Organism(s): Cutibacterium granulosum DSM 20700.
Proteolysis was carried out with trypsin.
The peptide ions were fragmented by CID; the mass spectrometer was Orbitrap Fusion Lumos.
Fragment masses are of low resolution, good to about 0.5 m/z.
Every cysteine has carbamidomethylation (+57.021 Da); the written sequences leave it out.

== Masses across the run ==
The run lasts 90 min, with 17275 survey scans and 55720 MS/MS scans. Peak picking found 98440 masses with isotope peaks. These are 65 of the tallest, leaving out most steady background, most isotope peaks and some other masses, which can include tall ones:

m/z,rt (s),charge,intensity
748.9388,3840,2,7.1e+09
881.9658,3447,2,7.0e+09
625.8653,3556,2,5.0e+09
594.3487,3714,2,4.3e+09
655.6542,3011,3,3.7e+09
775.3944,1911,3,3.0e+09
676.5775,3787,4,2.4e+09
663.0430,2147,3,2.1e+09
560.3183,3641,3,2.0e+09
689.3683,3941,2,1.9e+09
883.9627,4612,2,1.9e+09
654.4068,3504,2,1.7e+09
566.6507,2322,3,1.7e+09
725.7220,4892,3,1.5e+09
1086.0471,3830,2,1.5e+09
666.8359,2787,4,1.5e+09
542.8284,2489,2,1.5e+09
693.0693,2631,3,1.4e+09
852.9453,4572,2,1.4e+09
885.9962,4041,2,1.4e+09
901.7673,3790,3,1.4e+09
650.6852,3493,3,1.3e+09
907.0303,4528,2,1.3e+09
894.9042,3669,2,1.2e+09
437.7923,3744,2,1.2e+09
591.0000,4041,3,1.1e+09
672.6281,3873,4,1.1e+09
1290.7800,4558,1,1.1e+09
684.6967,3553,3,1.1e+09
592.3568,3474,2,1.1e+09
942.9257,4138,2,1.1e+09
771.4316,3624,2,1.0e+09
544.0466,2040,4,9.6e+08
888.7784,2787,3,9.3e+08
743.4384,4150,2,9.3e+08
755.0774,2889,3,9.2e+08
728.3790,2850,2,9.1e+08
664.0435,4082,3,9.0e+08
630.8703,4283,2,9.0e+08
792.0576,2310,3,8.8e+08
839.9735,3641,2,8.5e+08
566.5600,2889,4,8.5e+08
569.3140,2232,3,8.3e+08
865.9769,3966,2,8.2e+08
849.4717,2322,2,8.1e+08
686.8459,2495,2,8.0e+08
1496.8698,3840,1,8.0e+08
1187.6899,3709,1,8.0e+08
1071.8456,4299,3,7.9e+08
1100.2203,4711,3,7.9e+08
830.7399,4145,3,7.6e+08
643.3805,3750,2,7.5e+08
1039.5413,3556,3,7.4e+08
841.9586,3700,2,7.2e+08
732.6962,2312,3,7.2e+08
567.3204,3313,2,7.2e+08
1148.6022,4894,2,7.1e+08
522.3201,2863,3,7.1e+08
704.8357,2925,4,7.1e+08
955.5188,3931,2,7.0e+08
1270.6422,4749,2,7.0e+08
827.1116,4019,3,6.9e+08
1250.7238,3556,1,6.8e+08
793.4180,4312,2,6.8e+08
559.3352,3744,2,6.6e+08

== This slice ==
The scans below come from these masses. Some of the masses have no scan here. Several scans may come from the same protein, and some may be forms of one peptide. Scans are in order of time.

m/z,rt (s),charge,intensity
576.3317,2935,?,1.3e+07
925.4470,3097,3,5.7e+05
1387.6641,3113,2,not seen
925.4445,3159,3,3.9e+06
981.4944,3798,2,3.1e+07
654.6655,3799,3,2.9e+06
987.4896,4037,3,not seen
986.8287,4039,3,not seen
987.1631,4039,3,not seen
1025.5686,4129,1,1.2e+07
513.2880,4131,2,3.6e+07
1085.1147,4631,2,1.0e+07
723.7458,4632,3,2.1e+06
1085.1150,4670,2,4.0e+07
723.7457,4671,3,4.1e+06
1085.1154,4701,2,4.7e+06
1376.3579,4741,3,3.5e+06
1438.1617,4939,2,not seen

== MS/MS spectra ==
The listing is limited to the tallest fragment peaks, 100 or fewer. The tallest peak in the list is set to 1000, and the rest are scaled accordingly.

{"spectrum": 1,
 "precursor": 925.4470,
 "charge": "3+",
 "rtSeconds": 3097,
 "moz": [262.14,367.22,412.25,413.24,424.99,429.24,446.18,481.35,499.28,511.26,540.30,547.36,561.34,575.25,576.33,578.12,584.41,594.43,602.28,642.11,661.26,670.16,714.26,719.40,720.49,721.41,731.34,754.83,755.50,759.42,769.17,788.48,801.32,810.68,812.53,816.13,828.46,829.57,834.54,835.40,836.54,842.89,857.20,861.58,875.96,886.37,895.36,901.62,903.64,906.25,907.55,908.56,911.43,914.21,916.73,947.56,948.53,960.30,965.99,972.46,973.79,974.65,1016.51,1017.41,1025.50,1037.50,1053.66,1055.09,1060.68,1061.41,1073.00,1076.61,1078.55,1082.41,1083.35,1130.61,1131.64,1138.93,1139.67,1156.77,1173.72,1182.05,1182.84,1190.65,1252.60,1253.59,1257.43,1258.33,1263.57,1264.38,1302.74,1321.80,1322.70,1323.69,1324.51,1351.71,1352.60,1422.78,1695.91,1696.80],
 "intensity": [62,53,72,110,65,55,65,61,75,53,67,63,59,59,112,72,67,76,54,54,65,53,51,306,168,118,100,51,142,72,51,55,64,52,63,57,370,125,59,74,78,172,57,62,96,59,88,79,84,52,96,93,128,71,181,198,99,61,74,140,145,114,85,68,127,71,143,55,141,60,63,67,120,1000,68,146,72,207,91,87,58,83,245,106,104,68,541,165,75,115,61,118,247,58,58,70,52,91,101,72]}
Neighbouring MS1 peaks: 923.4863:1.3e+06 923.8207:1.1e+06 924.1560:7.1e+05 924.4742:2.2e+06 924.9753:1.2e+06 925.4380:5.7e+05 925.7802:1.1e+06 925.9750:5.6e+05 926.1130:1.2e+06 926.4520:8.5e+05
Explained peaks:
262.14	y2
412.25	b3
499.28	b4
540.30	y10^2
547.36	y5
731.34	y7
828.46	y8
829.57	y8+i
842.89	y24^3
947.56	y9-18
948.53	y9-18+i
973.79	b18^2
1053.66	y20^2
1082.41	y21^2
1138.93	y22^2
1182.05	y23^2
1190.65	b23-18^2
1257.43	b24^2 or b12
1263.57	y24^2
1695.91	b16
1696.80	b16+i
Matches:
1) TFYSIGGGFVVEHGEDNHPAIVADSR 0.99
From: L-serine dehydratase (H641_08722, U1EUG2)

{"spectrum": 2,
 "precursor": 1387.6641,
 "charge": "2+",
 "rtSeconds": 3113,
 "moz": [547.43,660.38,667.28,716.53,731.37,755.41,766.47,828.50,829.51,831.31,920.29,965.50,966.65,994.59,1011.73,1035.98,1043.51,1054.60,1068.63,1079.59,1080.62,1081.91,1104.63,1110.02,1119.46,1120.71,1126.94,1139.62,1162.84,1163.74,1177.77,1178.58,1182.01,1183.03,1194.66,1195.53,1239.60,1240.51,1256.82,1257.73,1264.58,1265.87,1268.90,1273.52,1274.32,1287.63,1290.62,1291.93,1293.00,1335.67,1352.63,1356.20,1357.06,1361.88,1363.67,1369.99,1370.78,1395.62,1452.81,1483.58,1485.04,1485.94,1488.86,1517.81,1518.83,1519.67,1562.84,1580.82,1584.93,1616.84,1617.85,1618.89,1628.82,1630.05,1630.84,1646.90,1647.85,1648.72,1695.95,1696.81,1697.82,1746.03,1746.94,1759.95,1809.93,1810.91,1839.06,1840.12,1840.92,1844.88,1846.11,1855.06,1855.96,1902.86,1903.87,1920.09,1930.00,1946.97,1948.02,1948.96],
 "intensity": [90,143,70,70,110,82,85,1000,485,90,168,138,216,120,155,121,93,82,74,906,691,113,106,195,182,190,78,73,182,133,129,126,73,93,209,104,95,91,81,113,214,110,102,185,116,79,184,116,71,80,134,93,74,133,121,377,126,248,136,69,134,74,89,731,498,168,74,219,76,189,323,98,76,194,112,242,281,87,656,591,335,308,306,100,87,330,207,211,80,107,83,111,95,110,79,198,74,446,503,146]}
Same neutral mass as scan 1, in a different charge state and at about the same time. The peaks in common include scan 1's b16, y5, y7 and y8.
Explained peaks:
547.43	y5
660.38	y6
731.37	y7
755.41	a8
828.50	y8
829.51	y8+i
1079.59	y10
1080.62	y10+i
1194.66	y11
1195.53	y11+i
1239.60	b12-18
1240.51	b12-18+i
1257.73	b12
1363.67	y13-17
1517.81	y14
1518.83	y14+i
1562.84	b15-18
1580.82	b15
1628.82	y15-18
1646.90	y15
1647.85	y15+i
1695.95	b16
1696.81	b16+i
1746.03	y16
1746.94	y16+i
1809.93	b17
1844.88	y17
1930.00	b18-17
1946.97	b18
1948.02	b18+i
Matches:
1) TFYSIGGGFVVEHGEDNHPAIVADSR 0.99
From: L-serine dehydratase (H641_08722, U1EUG2)

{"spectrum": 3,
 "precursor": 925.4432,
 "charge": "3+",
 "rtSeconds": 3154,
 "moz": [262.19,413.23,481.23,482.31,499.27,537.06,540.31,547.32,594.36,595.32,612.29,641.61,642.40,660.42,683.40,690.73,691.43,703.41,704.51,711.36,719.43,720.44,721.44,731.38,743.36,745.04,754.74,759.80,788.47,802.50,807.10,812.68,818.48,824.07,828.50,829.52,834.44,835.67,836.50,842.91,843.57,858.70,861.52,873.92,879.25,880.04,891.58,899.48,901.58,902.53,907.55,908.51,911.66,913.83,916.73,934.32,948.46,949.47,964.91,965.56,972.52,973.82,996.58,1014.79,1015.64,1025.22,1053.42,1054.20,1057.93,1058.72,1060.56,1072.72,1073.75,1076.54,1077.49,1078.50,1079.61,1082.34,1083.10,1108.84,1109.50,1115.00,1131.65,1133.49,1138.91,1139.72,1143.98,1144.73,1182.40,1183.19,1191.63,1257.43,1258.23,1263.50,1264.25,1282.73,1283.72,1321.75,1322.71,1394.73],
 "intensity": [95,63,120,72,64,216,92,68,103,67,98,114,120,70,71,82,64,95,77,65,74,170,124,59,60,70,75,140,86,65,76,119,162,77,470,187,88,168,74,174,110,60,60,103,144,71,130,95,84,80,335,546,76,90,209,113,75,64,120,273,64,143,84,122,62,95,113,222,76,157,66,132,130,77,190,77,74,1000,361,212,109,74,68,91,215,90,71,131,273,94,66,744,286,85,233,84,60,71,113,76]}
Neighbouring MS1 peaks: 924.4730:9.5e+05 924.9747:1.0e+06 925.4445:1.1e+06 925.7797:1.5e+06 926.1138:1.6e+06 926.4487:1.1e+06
The same neutral mass as scan 2, at another charge. Recurring here: that scan's y5, y6, y7 and y8.
Explained peaks:
262.19	y2
481.23	b4-18
499.27	b4
540.31	y10^2
547.32	y5
594.36	b5-18
612.29	b5
642.40	y6-18
660.42	y6
690.73	y13^2
731.38	y7
759.80	y14^2 or y22^3
824.07	y15^2
828.50	y8
829.52	y8+i
842.91	y24^3
948.46	y9-17
965.56	y9
973.82	b18^2
996.58	y18^2
1025.22	y19^2
1053.42	y20^2
1057.93	b20^2
1082.34	y21^2
1138.91	y22^2
1182.40	y23^2
1257.43	b24^2
1263.50	y24^2
1394.73	b13
Matches:
1) TFYSIGGGFVVEHGEDNHPAIVADSR 0.99
From: L-serine dehydratase (H641_08722, U1EUG2)

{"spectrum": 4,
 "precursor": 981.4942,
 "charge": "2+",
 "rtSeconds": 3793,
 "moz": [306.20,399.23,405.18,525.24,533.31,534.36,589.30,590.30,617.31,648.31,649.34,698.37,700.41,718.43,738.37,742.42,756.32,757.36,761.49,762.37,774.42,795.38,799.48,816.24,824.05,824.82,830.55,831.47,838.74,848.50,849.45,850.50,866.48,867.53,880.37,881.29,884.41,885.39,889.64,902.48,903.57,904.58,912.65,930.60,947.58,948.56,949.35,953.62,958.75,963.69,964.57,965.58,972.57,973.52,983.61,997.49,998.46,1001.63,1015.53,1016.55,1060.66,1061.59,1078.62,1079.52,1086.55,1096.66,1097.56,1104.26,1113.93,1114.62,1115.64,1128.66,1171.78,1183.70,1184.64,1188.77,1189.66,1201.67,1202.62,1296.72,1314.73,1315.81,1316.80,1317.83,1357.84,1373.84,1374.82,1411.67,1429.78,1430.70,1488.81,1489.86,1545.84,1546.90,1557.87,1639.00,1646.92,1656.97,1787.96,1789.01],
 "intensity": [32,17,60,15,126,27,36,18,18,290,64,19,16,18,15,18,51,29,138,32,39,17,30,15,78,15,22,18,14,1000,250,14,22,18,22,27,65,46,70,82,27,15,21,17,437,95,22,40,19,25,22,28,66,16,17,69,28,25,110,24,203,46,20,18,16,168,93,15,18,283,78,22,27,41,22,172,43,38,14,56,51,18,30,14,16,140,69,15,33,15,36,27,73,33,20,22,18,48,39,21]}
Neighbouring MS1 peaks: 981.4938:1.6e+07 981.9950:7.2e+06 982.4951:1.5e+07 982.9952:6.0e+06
Explained peaks:
306.20	y2
405.18	y3
533.31	y4
534.36	y4+i
589.30	b6
590.30	b6+i
648.31	y5
649.34	y5+i
756.32	b8-18
761.49	y6
762.37	y6+i
774.42	b8
824.05	y15^2
830.55	y7-18
848.50	y7
849.45	y7+i
884.41	b9-18
889.64	y16^2
902.48	b9
903.57	b9+i
947.58	y8
948.56	y8+i
972.57	prec-18^2
997.49	b10-18
1015.53	b10
1016.55	b10+i
1060.66	y9
1061.59	y9+i
1096.66	b11-18
1114.62	b11
1115.64	b11+i
1171.78	y10-17
1183.70	b12-18
1188.77	y10
1189.66	y10+i
1201.67	b12
1202.62	b12+i
1296.72	b13-18
1314.73	b13
1315.81	b13+i
1316.80	y11
1317.83	y11+i
1373.84	y12
1374.82	y12+i
1429.78	b14
1430.70	b14+i
1488.81	y13
1489.86	y13+i
1545.84	y14
1546.90	y14+i
1557.87	b15
1639.00	b16-18
1656.97	b16
1787.96	b17
1789.01	b17+i
Matches:
1) LAMTGDGQQIVSLDQVMR 0.99
From: L-serine dehydratase (H641_08722, U1EUG2)

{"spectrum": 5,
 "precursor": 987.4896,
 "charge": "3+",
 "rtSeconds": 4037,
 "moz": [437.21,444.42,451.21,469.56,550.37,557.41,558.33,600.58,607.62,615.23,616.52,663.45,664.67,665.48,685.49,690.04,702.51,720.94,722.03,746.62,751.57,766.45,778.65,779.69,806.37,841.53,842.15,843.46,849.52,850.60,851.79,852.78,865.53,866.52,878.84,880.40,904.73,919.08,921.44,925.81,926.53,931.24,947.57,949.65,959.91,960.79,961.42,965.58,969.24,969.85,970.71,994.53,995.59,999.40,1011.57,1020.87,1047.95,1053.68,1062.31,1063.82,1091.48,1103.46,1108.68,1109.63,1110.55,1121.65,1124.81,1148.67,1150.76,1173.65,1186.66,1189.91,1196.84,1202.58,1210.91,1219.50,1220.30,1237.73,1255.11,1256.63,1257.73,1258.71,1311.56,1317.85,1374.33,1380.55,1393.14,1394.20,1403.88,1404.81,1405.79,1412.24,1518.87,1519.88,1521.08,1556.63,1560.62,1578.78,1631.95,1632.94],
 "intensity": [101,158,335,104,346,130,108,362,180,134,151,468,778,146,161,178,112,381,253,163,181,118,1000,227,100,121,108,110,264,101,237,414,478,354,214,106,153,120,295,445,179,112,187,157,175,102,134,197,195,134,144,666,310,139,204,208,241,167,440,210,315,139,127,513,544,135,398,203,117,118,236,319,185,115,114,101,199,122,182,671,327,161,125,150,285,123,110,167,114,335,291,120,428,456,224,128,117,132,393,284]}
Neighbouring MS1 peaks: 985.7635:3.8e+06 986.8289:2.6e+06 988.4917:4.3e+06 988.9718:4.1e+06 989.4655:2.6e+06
Explained peaks:
451.21	y3
550.37	y4
600.58	b11^2
663.45	y5
664.67	b12^2
702.51	y11^2 or b7-17
778.65	y6
779.69	y6+i
852.78	b15^2
865.53	y7
925.81	b16^2
947.57	b9
949.65	y15^2 or y24^3
994.53	y8
995.59	y8+i
1091.48	b19^2
1109.63	y9
1189.91	y19^2
1255.11	b22^2
1256.63	y10
1257.73	y10+i
1317.85	y22^2
1374.33	y23^2
1393.14	b24^2
1403.88	y11
1518.87	y12
1519.88	y12+i
1556.63	b14
1631.95	y13
1632.94	y13+i
Matches:
1) IVLNAAHEVN[Deamidated]HEIDFFDESDLVLYR with an M+1 precursor 0.55
2) IVLN[Deamidated]AAHEVNHEIDFFDESDLVLYR with an M+1 precursor 0.35
From: L-serine dehydratase (H641_08722, U1EUG2)

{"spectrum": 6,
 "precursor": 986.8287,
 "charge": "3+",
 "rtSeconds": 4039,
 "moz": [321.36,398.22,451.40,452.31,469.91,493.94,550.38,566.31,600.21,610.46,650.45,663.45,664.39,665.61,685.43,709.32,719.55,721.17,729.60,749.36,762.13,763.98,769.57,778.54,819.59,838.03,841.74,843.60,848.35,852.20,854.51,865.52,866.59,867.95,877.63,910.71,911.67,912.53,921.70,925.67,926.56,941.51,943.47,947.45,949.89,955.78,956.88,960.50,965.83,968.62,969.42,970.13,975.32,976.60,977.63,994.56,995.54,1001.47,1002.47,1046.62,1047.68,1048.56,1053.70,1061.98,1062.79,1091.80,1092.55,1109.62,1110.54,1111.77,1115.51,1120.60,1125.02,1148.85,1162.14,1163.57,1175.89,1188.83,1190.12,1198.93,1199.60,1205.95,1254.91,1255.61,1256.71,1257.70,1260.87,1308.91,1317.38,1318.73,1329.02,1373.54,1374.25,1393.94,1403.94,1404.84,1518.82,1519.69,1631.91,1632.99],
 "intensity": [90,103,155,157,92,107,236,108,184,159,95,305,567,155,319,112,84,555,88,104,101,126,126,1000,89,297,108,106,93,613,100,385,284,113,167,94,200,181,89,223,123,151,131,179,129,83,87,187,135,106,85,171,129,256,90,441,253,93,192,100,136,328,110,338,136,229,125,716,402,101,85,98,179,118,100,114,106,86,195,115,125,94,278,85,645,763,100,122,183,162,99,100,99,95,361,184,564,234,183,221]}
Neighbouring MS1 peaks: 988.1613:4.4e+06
Explained peaks:
451.40	y3
550.38	y4
663.45	y5
664.39	b12^2
719.55	b7
721.17	b13^2
769.57	b14-18^2
778.54	y6
852.20	b15^2
865.52	y7
925.67	b16^2
976.60	y8-18
977.63	y8-18+i
994.56	y8
995.54	y8+i
1092.55	y9-17
1109.62	y9
1110.54	y9+i
1120.60	y18^2
1148.85	b20^2
1254.91	b22^2
1256.71	y10
1317.38	y22^2
1403.94	y11
1404.84	y11+i
1518.82	y12
1519.69	y12+i
1631.91	y13
1632.99	y13+i
Matches:
1) IVLNAAHEVNHEIDFFDESDLVLYR 0.99
From: L-serine dehydratase (H641_08722, U1EUG2)

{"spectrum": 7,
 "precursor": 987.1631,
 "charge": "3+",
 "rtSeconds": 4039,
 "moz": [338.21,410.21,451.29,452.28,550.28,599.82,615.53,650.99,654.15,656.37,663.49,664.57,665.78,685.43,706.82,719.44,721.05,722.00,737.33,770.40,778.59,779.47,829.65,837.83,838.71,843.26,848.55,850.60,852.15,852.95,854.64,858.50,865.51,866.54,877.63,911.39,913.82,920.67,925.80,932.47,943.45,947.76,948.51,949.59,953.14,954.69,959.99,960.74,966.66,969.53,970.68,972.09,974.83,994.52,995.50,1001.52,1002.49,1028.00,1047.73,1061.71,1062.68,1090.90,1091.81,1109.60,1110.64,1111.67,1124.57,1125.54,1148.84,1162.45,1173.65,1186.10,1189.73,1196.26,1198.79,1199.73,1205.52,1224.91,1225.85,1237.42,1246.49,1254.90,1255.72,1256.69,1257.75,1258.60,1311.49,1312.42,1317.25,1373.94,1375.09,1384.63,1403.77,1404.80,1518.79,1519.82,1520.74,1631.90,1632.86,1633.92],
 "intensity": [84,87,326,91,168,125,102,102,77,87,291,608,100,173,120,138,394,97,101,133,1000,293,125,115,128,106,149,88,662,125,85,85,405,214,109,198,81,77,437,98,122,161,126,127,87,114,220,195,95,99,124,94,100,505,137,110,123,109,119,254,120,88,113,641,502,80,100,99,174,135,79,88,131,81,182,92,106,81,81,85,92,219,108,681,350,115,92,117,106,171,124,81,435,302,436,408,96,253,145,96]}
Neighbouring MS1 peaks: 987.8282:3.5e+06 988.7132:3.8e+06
Explained peaks:
338.21	y2
451.29	y3
452.28	y3+i
550.28	y4
663.49	y5
664.57	b12^2
719.44	b7
721.05	b13^2
778.59	y6 or b14^2
848.55	b8
852.15	b15^2
865.51	y7
866.54	y7+i
925.80	b16^2
949.59	y15^2 or y24^3
994.52	y8
995.50	y8+i
1047.73	b18^2
1061.71	b10
1062.68	b10+i
1109.60	y9
1110.64	y9+i
1148.84	b20^2
1196.26	b21-18^2
1198.79	b11
1199.73	b11+i
1224.91	y20^2
1254.90	b22^2
1256.69	y10
1257.75	y10+i
1311.49	b23^2
1317.25	y22^2
1373.94	y23^2
1403.77	y11
1404.80	y11+i
1518.79	y12
1519.82	y12+i
1631.90	y13
1632.86	y13+i
Matches:
1) IVLNAAHEVNHEIDFFDESDLVLYR with an M+1 precursor 0.95
From: L-serine dehydratase (H641_08722, U1EUG2)

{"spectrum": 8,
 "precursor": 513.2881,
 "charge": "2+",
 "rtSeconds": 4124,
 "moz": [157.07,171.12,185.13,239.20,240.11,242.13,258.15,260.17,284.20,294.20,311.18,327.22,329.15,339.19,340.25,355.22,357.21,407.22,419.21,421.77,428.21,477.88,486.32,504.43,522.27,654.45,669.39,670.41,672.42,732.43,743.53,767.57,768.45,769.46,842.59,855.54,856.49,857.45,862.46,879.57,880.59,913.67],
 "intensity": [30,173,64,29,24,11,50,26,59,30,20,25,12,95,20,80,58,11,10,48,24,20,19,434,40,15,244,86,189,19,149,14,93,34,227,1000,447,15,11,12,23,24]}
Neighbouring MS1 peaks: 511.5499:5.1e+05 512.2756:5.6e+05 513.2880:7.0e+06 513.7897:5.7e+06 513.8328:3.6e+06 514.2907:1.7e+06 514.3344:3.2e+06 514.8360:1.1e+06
Explained peaks:
171.12	b2
258.15	b3
294.20	y2
339.19	b4-18
357.21	b4
428.21	y7^2
486.32	b5-18
504.43	prec-18^2
522.27	y4
669.39	y5
670.41	y5+i
732.43	b7
768.45	y6
769.46	y6+i
855.54	y7
856.49	y7+i
Matches:
1) AVSVFDIFK 0.99
From: L-serine dehydratase (H641_08722, U1EUG2)

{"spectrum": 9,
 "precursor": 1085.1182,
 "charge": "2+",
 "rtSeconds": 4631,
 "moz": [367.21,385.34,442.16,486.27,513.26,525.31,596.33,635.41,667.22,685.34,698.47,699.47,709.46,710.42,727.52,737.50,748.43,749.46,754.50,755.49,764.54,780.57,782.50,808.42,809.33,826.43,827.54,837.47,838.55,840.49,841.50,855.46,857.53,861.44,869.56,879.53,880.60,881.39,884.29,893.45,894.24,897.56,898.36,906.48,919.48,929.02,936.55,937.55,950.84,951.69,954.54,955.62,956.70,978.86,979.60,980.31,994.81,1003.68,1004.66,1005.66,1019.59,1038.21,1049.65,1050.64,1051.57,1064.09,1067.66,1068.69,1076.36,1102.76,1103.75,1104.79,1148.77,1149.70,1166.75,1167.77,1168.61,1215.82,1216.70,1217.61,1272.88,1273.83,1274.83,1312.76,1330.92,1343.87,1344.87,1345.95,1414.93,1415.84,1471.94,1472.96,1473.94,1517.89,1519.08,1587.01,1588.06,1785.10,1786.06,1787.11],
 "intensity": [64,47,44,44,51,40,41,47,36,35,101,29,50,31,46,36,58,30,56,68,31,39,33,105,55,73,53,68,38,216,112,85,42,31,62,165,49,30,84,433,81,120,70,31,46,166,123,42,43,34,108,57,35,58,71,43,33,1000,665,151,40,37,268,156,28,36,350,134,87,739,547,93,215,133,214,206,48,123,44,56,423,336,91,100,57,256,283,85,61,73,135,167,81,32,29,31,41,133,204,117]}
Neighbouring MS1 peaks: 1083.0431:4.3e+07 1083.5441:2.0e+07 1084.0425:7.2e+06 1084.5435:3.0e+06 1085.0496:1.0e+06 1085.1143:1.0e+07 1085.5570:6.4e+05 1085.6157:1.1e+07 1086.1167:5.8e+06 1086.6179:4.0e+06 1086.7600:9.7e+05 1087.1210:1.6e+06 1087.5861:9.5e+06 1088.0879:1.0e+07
Explained peaks:
385.34	b4
635.41	y5
698.47	b7
699.47	b7+i
727.52	a8
737.50	b8-18
748.43	y6
749.46	y6+i
755.49	b8
808.42	b9-18
809.33	b9-18+i
826.43	b9
869.56	a10
879.53	b10-18
884.29	y18-18^2
893.45	y18^2
897.56	b10
906.48	y8
936.55	b11-18
954.54	b11
955.62	b11+i
1003.68	y9
1004.66	y9+i
1049.65	b12-18
1067.66	b12
1068.69	b12+i
1076.36	prec-18^2
1102.76	y10
1103.75	y10+i
1148.77	b13-18
1166.75	b13
1215.82	y11
1216.70	y11+i
1272.88	y12
1273.83	y12+i
1343.87	y13
1414.93	y14
1471.94	y15
1517.89	b17-17
1519.08	b17-17+i
1587.01	y16
1785.10	y18
Matches:
1) LVTAPTN[Deamidated]GAAGIVPSALEFVLK 0.98
From: L-serine dehydratase (H641_08722, U1EUG2)

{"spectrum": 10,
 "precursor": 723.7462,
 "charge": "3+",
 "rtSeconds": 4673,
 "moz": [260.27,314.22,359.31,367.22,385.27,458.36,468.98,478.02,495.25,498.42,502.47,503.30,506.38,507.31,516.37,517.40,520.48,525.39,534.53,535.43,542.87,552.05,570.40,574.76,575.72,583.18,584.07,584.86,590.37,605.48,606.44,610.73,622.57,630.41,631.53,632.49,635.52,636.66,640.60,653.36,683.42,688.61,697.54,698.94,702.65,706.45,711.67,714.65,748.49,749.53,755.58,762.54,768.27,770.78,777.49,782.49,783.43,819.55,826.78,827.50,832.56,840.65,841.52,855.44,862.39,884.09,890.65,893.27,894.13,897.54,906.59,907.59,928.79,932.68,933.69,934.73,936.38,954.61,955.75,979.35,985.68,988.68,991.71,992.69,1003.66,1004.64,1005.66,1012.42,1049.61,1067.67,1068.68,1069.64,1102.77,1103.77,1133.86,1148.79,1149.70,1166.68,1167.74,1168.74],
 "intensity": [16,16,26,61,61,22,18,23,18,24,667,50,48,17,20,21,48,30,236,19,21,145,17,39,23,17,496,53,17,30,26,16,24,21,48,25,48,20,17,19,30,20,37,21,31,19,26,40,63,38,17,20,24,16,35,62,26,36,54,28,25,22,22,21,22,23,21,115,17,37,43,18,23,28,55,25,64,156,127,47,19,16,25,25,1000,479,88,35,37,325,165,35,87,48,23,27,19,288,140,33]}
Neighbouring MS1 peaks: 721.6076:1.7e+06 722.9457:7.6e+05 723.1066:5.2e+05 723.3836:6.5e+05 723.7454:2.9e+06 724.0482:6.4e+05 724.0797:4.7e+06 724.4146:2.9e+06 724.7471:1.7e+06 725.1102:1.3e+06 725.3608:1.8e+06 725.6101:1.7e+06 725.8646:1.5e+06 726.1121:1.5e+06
Same neutral mass as scan 9, at another charge. Shared peaks include scan 9's b12, b13, y5, y6, y8, y9, y10 and y18^2.
Explained peaks:
359.31	y3
385.27	b4
502.47	y9^2
506.38	y4
507.31	y4+i
534.53	b12^2
552.05	y10^2
584.07	b13^2
635.52	y5
636.66	y5+i
748.49	y6
749.53	y6+i
819.55	y7
832.56	b18^2
893.27	y18^2
897.54	b10
906.59	y8
907.59	y8+i
954.61	b11
1003.66	y9
1004.64	y9+i
1049.61	b12-18
1067.67	b12
1068.68	b12+i
1102.77	y10
1103.77	y10+i
1166.68	b13
1167.74	b13+i
Matches:
1) LVTAPTN[Deamidated]GAAGIVPSALEFVLK 0.90
From: L-serine dehydratase (H641_08722, U1EUG2)

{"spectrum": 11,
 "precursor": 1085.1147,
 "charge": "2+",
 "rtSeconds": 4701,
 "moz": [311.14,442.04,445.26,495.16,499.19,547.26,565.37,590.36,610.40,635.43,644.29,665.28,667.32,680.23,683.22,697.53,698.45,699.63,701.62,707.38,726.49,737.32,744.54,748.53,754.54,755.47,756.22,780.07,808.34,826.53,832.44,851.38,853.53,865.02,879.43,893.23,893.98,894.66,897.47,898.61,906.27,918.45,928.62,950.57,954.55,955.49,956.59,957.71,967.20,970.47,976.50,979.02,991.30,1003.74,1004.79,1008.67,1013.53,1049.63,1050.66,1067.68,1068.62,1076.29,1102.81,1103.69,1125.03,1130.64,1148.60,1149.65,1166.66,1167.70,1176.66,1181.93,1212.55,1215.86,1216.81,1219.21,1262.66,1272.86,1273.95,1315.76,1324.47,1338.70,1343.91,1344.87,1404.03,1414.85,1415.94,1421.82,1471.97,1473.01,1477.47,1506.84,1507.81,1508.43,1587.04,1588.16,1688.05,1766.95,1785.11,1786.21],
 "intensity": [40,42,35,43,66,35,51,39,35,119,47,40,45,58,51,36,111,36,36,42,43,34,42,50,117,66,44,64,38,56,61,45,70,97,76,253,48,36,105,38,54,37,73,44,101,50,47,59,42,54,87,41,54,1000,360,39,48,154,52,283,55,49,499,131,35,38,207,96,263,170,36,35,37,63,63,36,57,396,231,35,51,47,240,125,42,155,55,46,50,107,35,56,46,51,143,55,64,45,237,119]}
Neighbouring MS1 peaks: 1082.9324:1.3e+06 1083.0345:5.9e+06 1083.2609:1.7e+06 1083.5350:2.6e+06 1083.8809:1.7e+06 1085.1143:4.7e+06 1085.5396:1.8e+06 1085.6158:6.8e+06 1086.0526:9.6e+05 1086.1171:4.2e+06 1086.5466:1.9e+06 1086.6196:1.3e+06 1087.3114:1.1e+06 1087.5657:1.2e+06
The same neutral mass as scan 10, in a different charge state and at about the same time. Recurring here: that scan's b11, b12, b13, y5, y6, y9, y10 and y18^2.
Explained peaks:
565.37	b6-18
635.43	y5
698.45	b7
699.63	b7+i
748.53	y6
755.47	b8
826.53	b9
893.23	y18^2
897.47	b10
898.61	b10+i
928.62	y19^2
954.55	b11
955.49	b11+i
1003.74	y9
1004.79	y9+i
1049.63	b12-18
1067.68	b12
1068.62	b12+i
1076.29	prec-18^2
1102.81	y10
1103.69	y10+i
1148.60	b13-18
1149.65	b13-18+i
1166.66	b13
1167.70	b13+i
1215.86	y11
1272.86	y12
1273.95	y12+i
1343.91	y13
1344.87	y13+i
1414.85	y14
1415.94	y14+i
1421.82	b16
1471.97	y15
1587.04	y16
1588.16	y16+i
1688.05	y17
1785.11	y18
1786.21	y18+i
Matches:
1) LVTAPTN[Deamidated]GAAGIVPSALEFVLK 0.98
From: L-serine dehydratase (H641_08722, U1EUG2)

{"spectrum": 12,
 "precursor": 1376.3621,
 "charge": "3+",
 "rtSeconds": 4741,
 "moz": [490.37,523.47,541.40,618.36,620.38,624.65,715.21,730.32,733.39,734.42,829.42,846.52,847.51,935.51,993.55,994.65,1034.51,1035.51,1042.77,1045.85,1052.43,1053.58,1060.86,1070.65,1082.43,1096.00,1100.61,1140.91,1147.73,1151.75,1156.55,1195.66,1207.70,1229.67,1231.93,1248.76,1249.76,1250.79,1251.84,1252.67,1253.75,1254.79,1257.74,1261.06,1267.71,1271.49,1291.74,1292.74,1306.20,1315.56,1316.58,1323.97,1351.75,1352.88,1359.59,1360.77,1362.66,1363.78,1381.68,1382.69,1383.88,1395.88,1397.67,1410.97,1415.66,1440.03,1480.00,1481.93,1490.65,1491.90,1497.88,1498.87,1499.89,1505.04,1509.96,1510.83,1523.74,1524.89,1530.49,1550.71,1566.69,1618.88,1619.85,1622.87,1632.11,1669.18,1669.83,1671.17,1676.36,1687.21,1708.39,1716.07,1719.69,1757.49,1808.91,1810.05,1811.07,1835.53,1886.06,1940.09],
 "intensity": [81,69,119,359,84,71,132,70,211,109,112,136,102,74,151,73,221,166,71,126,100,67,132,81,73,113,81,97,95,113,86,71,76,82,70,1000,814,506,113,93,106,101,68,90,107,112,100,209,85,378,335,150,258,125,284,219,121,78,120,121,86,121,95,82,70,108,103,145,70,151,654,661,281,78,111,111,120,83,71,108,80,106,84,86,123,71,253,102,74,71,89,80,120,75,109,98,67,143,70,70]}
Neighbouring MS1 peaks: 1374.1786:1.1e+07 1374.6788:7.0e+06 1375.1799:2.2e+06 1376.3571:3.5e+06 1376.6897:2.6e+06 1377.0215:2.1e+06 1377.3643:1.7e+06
Explained peaks: no assignments
Matches: unknown

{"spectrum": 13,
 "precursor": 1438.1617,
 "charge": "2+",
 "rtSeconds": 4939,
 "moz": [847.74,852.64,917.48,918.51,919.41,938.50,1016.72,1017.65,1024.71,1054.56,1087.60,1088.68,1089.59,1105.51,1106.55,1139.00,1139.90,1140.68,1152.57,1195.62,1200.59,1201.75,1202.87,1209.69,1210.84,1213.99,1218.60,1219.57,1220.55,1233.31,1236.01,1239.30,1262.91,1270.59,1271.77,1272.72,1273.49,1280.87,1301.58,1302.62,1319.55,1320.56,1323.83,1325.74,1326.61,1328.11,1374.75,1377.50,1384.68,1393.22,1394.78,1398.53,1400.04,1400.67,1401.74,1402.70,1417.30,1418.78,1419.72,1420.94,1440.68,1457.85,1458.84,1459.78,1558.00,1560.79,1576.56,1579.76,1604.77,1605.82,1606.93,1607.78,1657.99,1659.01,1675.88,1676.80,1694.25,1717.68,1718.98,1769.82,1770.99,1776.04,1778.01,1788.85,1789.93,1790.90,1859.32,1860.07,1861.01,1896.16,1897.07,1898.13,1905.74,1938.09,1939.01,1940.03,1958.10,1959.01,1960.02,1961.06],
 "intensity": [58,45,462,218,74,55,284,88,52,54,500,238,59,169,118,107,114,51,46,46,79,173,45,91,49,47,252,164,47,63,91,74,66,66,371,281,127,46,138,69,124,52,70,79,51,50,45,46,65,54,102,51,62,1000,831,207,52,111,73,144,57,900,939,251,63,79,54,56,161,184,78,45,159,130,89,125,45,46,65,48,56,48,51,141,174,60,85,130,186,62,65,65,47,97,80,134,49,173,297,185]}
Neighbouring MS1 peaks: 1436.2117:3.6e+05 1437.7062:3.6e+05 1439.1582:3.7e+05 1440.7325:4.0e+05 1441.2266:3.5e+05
Explained peaks:
917.48	y9
918.51	y9+i
919.41	b8
1016.72	y10
1017.65	y10+i
1087.60	y11
1088.68	y11+i
1105.51	b9
1106.55	b9+i
1200.59	b10-18
1218.60	b10
1219.57	b10+i
1271.77	y13
1272.72	y13+i
1301.58	b11-18
1319.55	b11
1320.56	b11+i
1400.67	b12-18
1401.74	b12-18+i
1418.78	b12
1419.72	b12+i
1457.85	y14
1458.84	y14+i
1604.77	b13
1605.82	b13+i
1657.99	y16
1659.01	y16+i
1675.88	b14
1788.85	b15
1789.93	b15+i
1860.07	b16
1940.03	y18-17
1959.01	b17
Matches:
1) [Gln->pyro-Glu]-QDPFDSMDWLTVWALAVNEENAAGGR 0.90
From: L-serine dehydratase (H641_08722, U1EUG2)

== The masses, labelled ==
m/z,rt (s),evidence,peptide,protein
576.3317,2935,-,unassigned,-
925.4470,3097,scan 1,TFYSIGGGFVVEHGEDNHPAIVADSR,L-serine dehydratase (U1EUG2)
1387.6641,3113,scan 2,TFYSIGGGFVVEHGEDNHPAIVADSR,L-serine dehydratase (U1EUG2)
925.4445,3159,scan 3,TFYSIGGGFVVEHGEDNHPAIVADSR,L-serine dehydratase (U1EUG2)
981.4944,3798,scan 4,LAMTGDGQQIVSLDQVMR,L-serine dehydratase (U1EUG2)
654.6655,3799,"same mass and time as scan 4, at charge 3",LAMTGDGQQIVSLDQVMR,L-serine dehydratase (U1EUG2)
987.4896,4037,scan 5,IVLNAAHEVN[Deamidated]HEIDFFDESDLVLYR with an M+1 precursor (uncertain),L-serine dehydratase (U1EUG2)
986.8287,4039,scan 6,IVLNAAHEVNHEIDFFDESDLVLYR,L-serine dehydratase (U1EUG2)
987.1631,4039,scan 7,IVLNAAHEVNHEIDFFDESDLVLYR with an M+1 precursor,L-serine dehydratase (U1EUG2)
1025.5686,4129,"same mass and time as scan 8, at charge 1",AVSVFDIFK,L-serine dehydratase (U1EUG2)
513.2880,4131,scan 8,AVSVFDIFK,L-serine dehydratase (U1EUG2)
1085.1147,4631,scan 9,LVTAPTN[Deamidated]GAAGIVPSALEFVLK,L-serine dehydratase (U1EUG2)
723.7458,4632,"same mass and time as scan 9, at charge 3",LVTAPTN[Deamidated]GAAGIVPSALEFVLK,L-serine dehydratase (U1EUG2)
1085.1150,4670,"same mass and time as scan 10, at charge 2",LVTAPTN[Deamidated]GAAGIVPSALEFVLK,L-serine dehydratase (U1EUG2)
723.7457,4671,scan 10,LVTAPTN[Deamidated]GAAGIVPSALEFVLK,L-serine dehydratase (U1EUG2)
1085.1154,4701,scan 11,LVTAPTN[Deamidated]GAAGIVPSALEFVLK,L-serine dehydratase (U1EUG2)
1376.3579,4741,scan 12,unassigned,-
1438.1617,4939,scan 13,[Gln->pyro-Glu]-QDPFDSMDWLTVWALAVNEENAAGGR,L-serine dehydratase (U1EUG2)

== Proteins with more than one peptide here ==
- Scans 1, 2, 3, 4, 5, 6, 7, 8, 9, 10, 11 and 13: 6 peptides of L-serine dehydratase (H641_08722, U1EUG2). These scans cover residues 8-16, 103-127, 153-178, 271-318 and 438-455 of its 483 residues.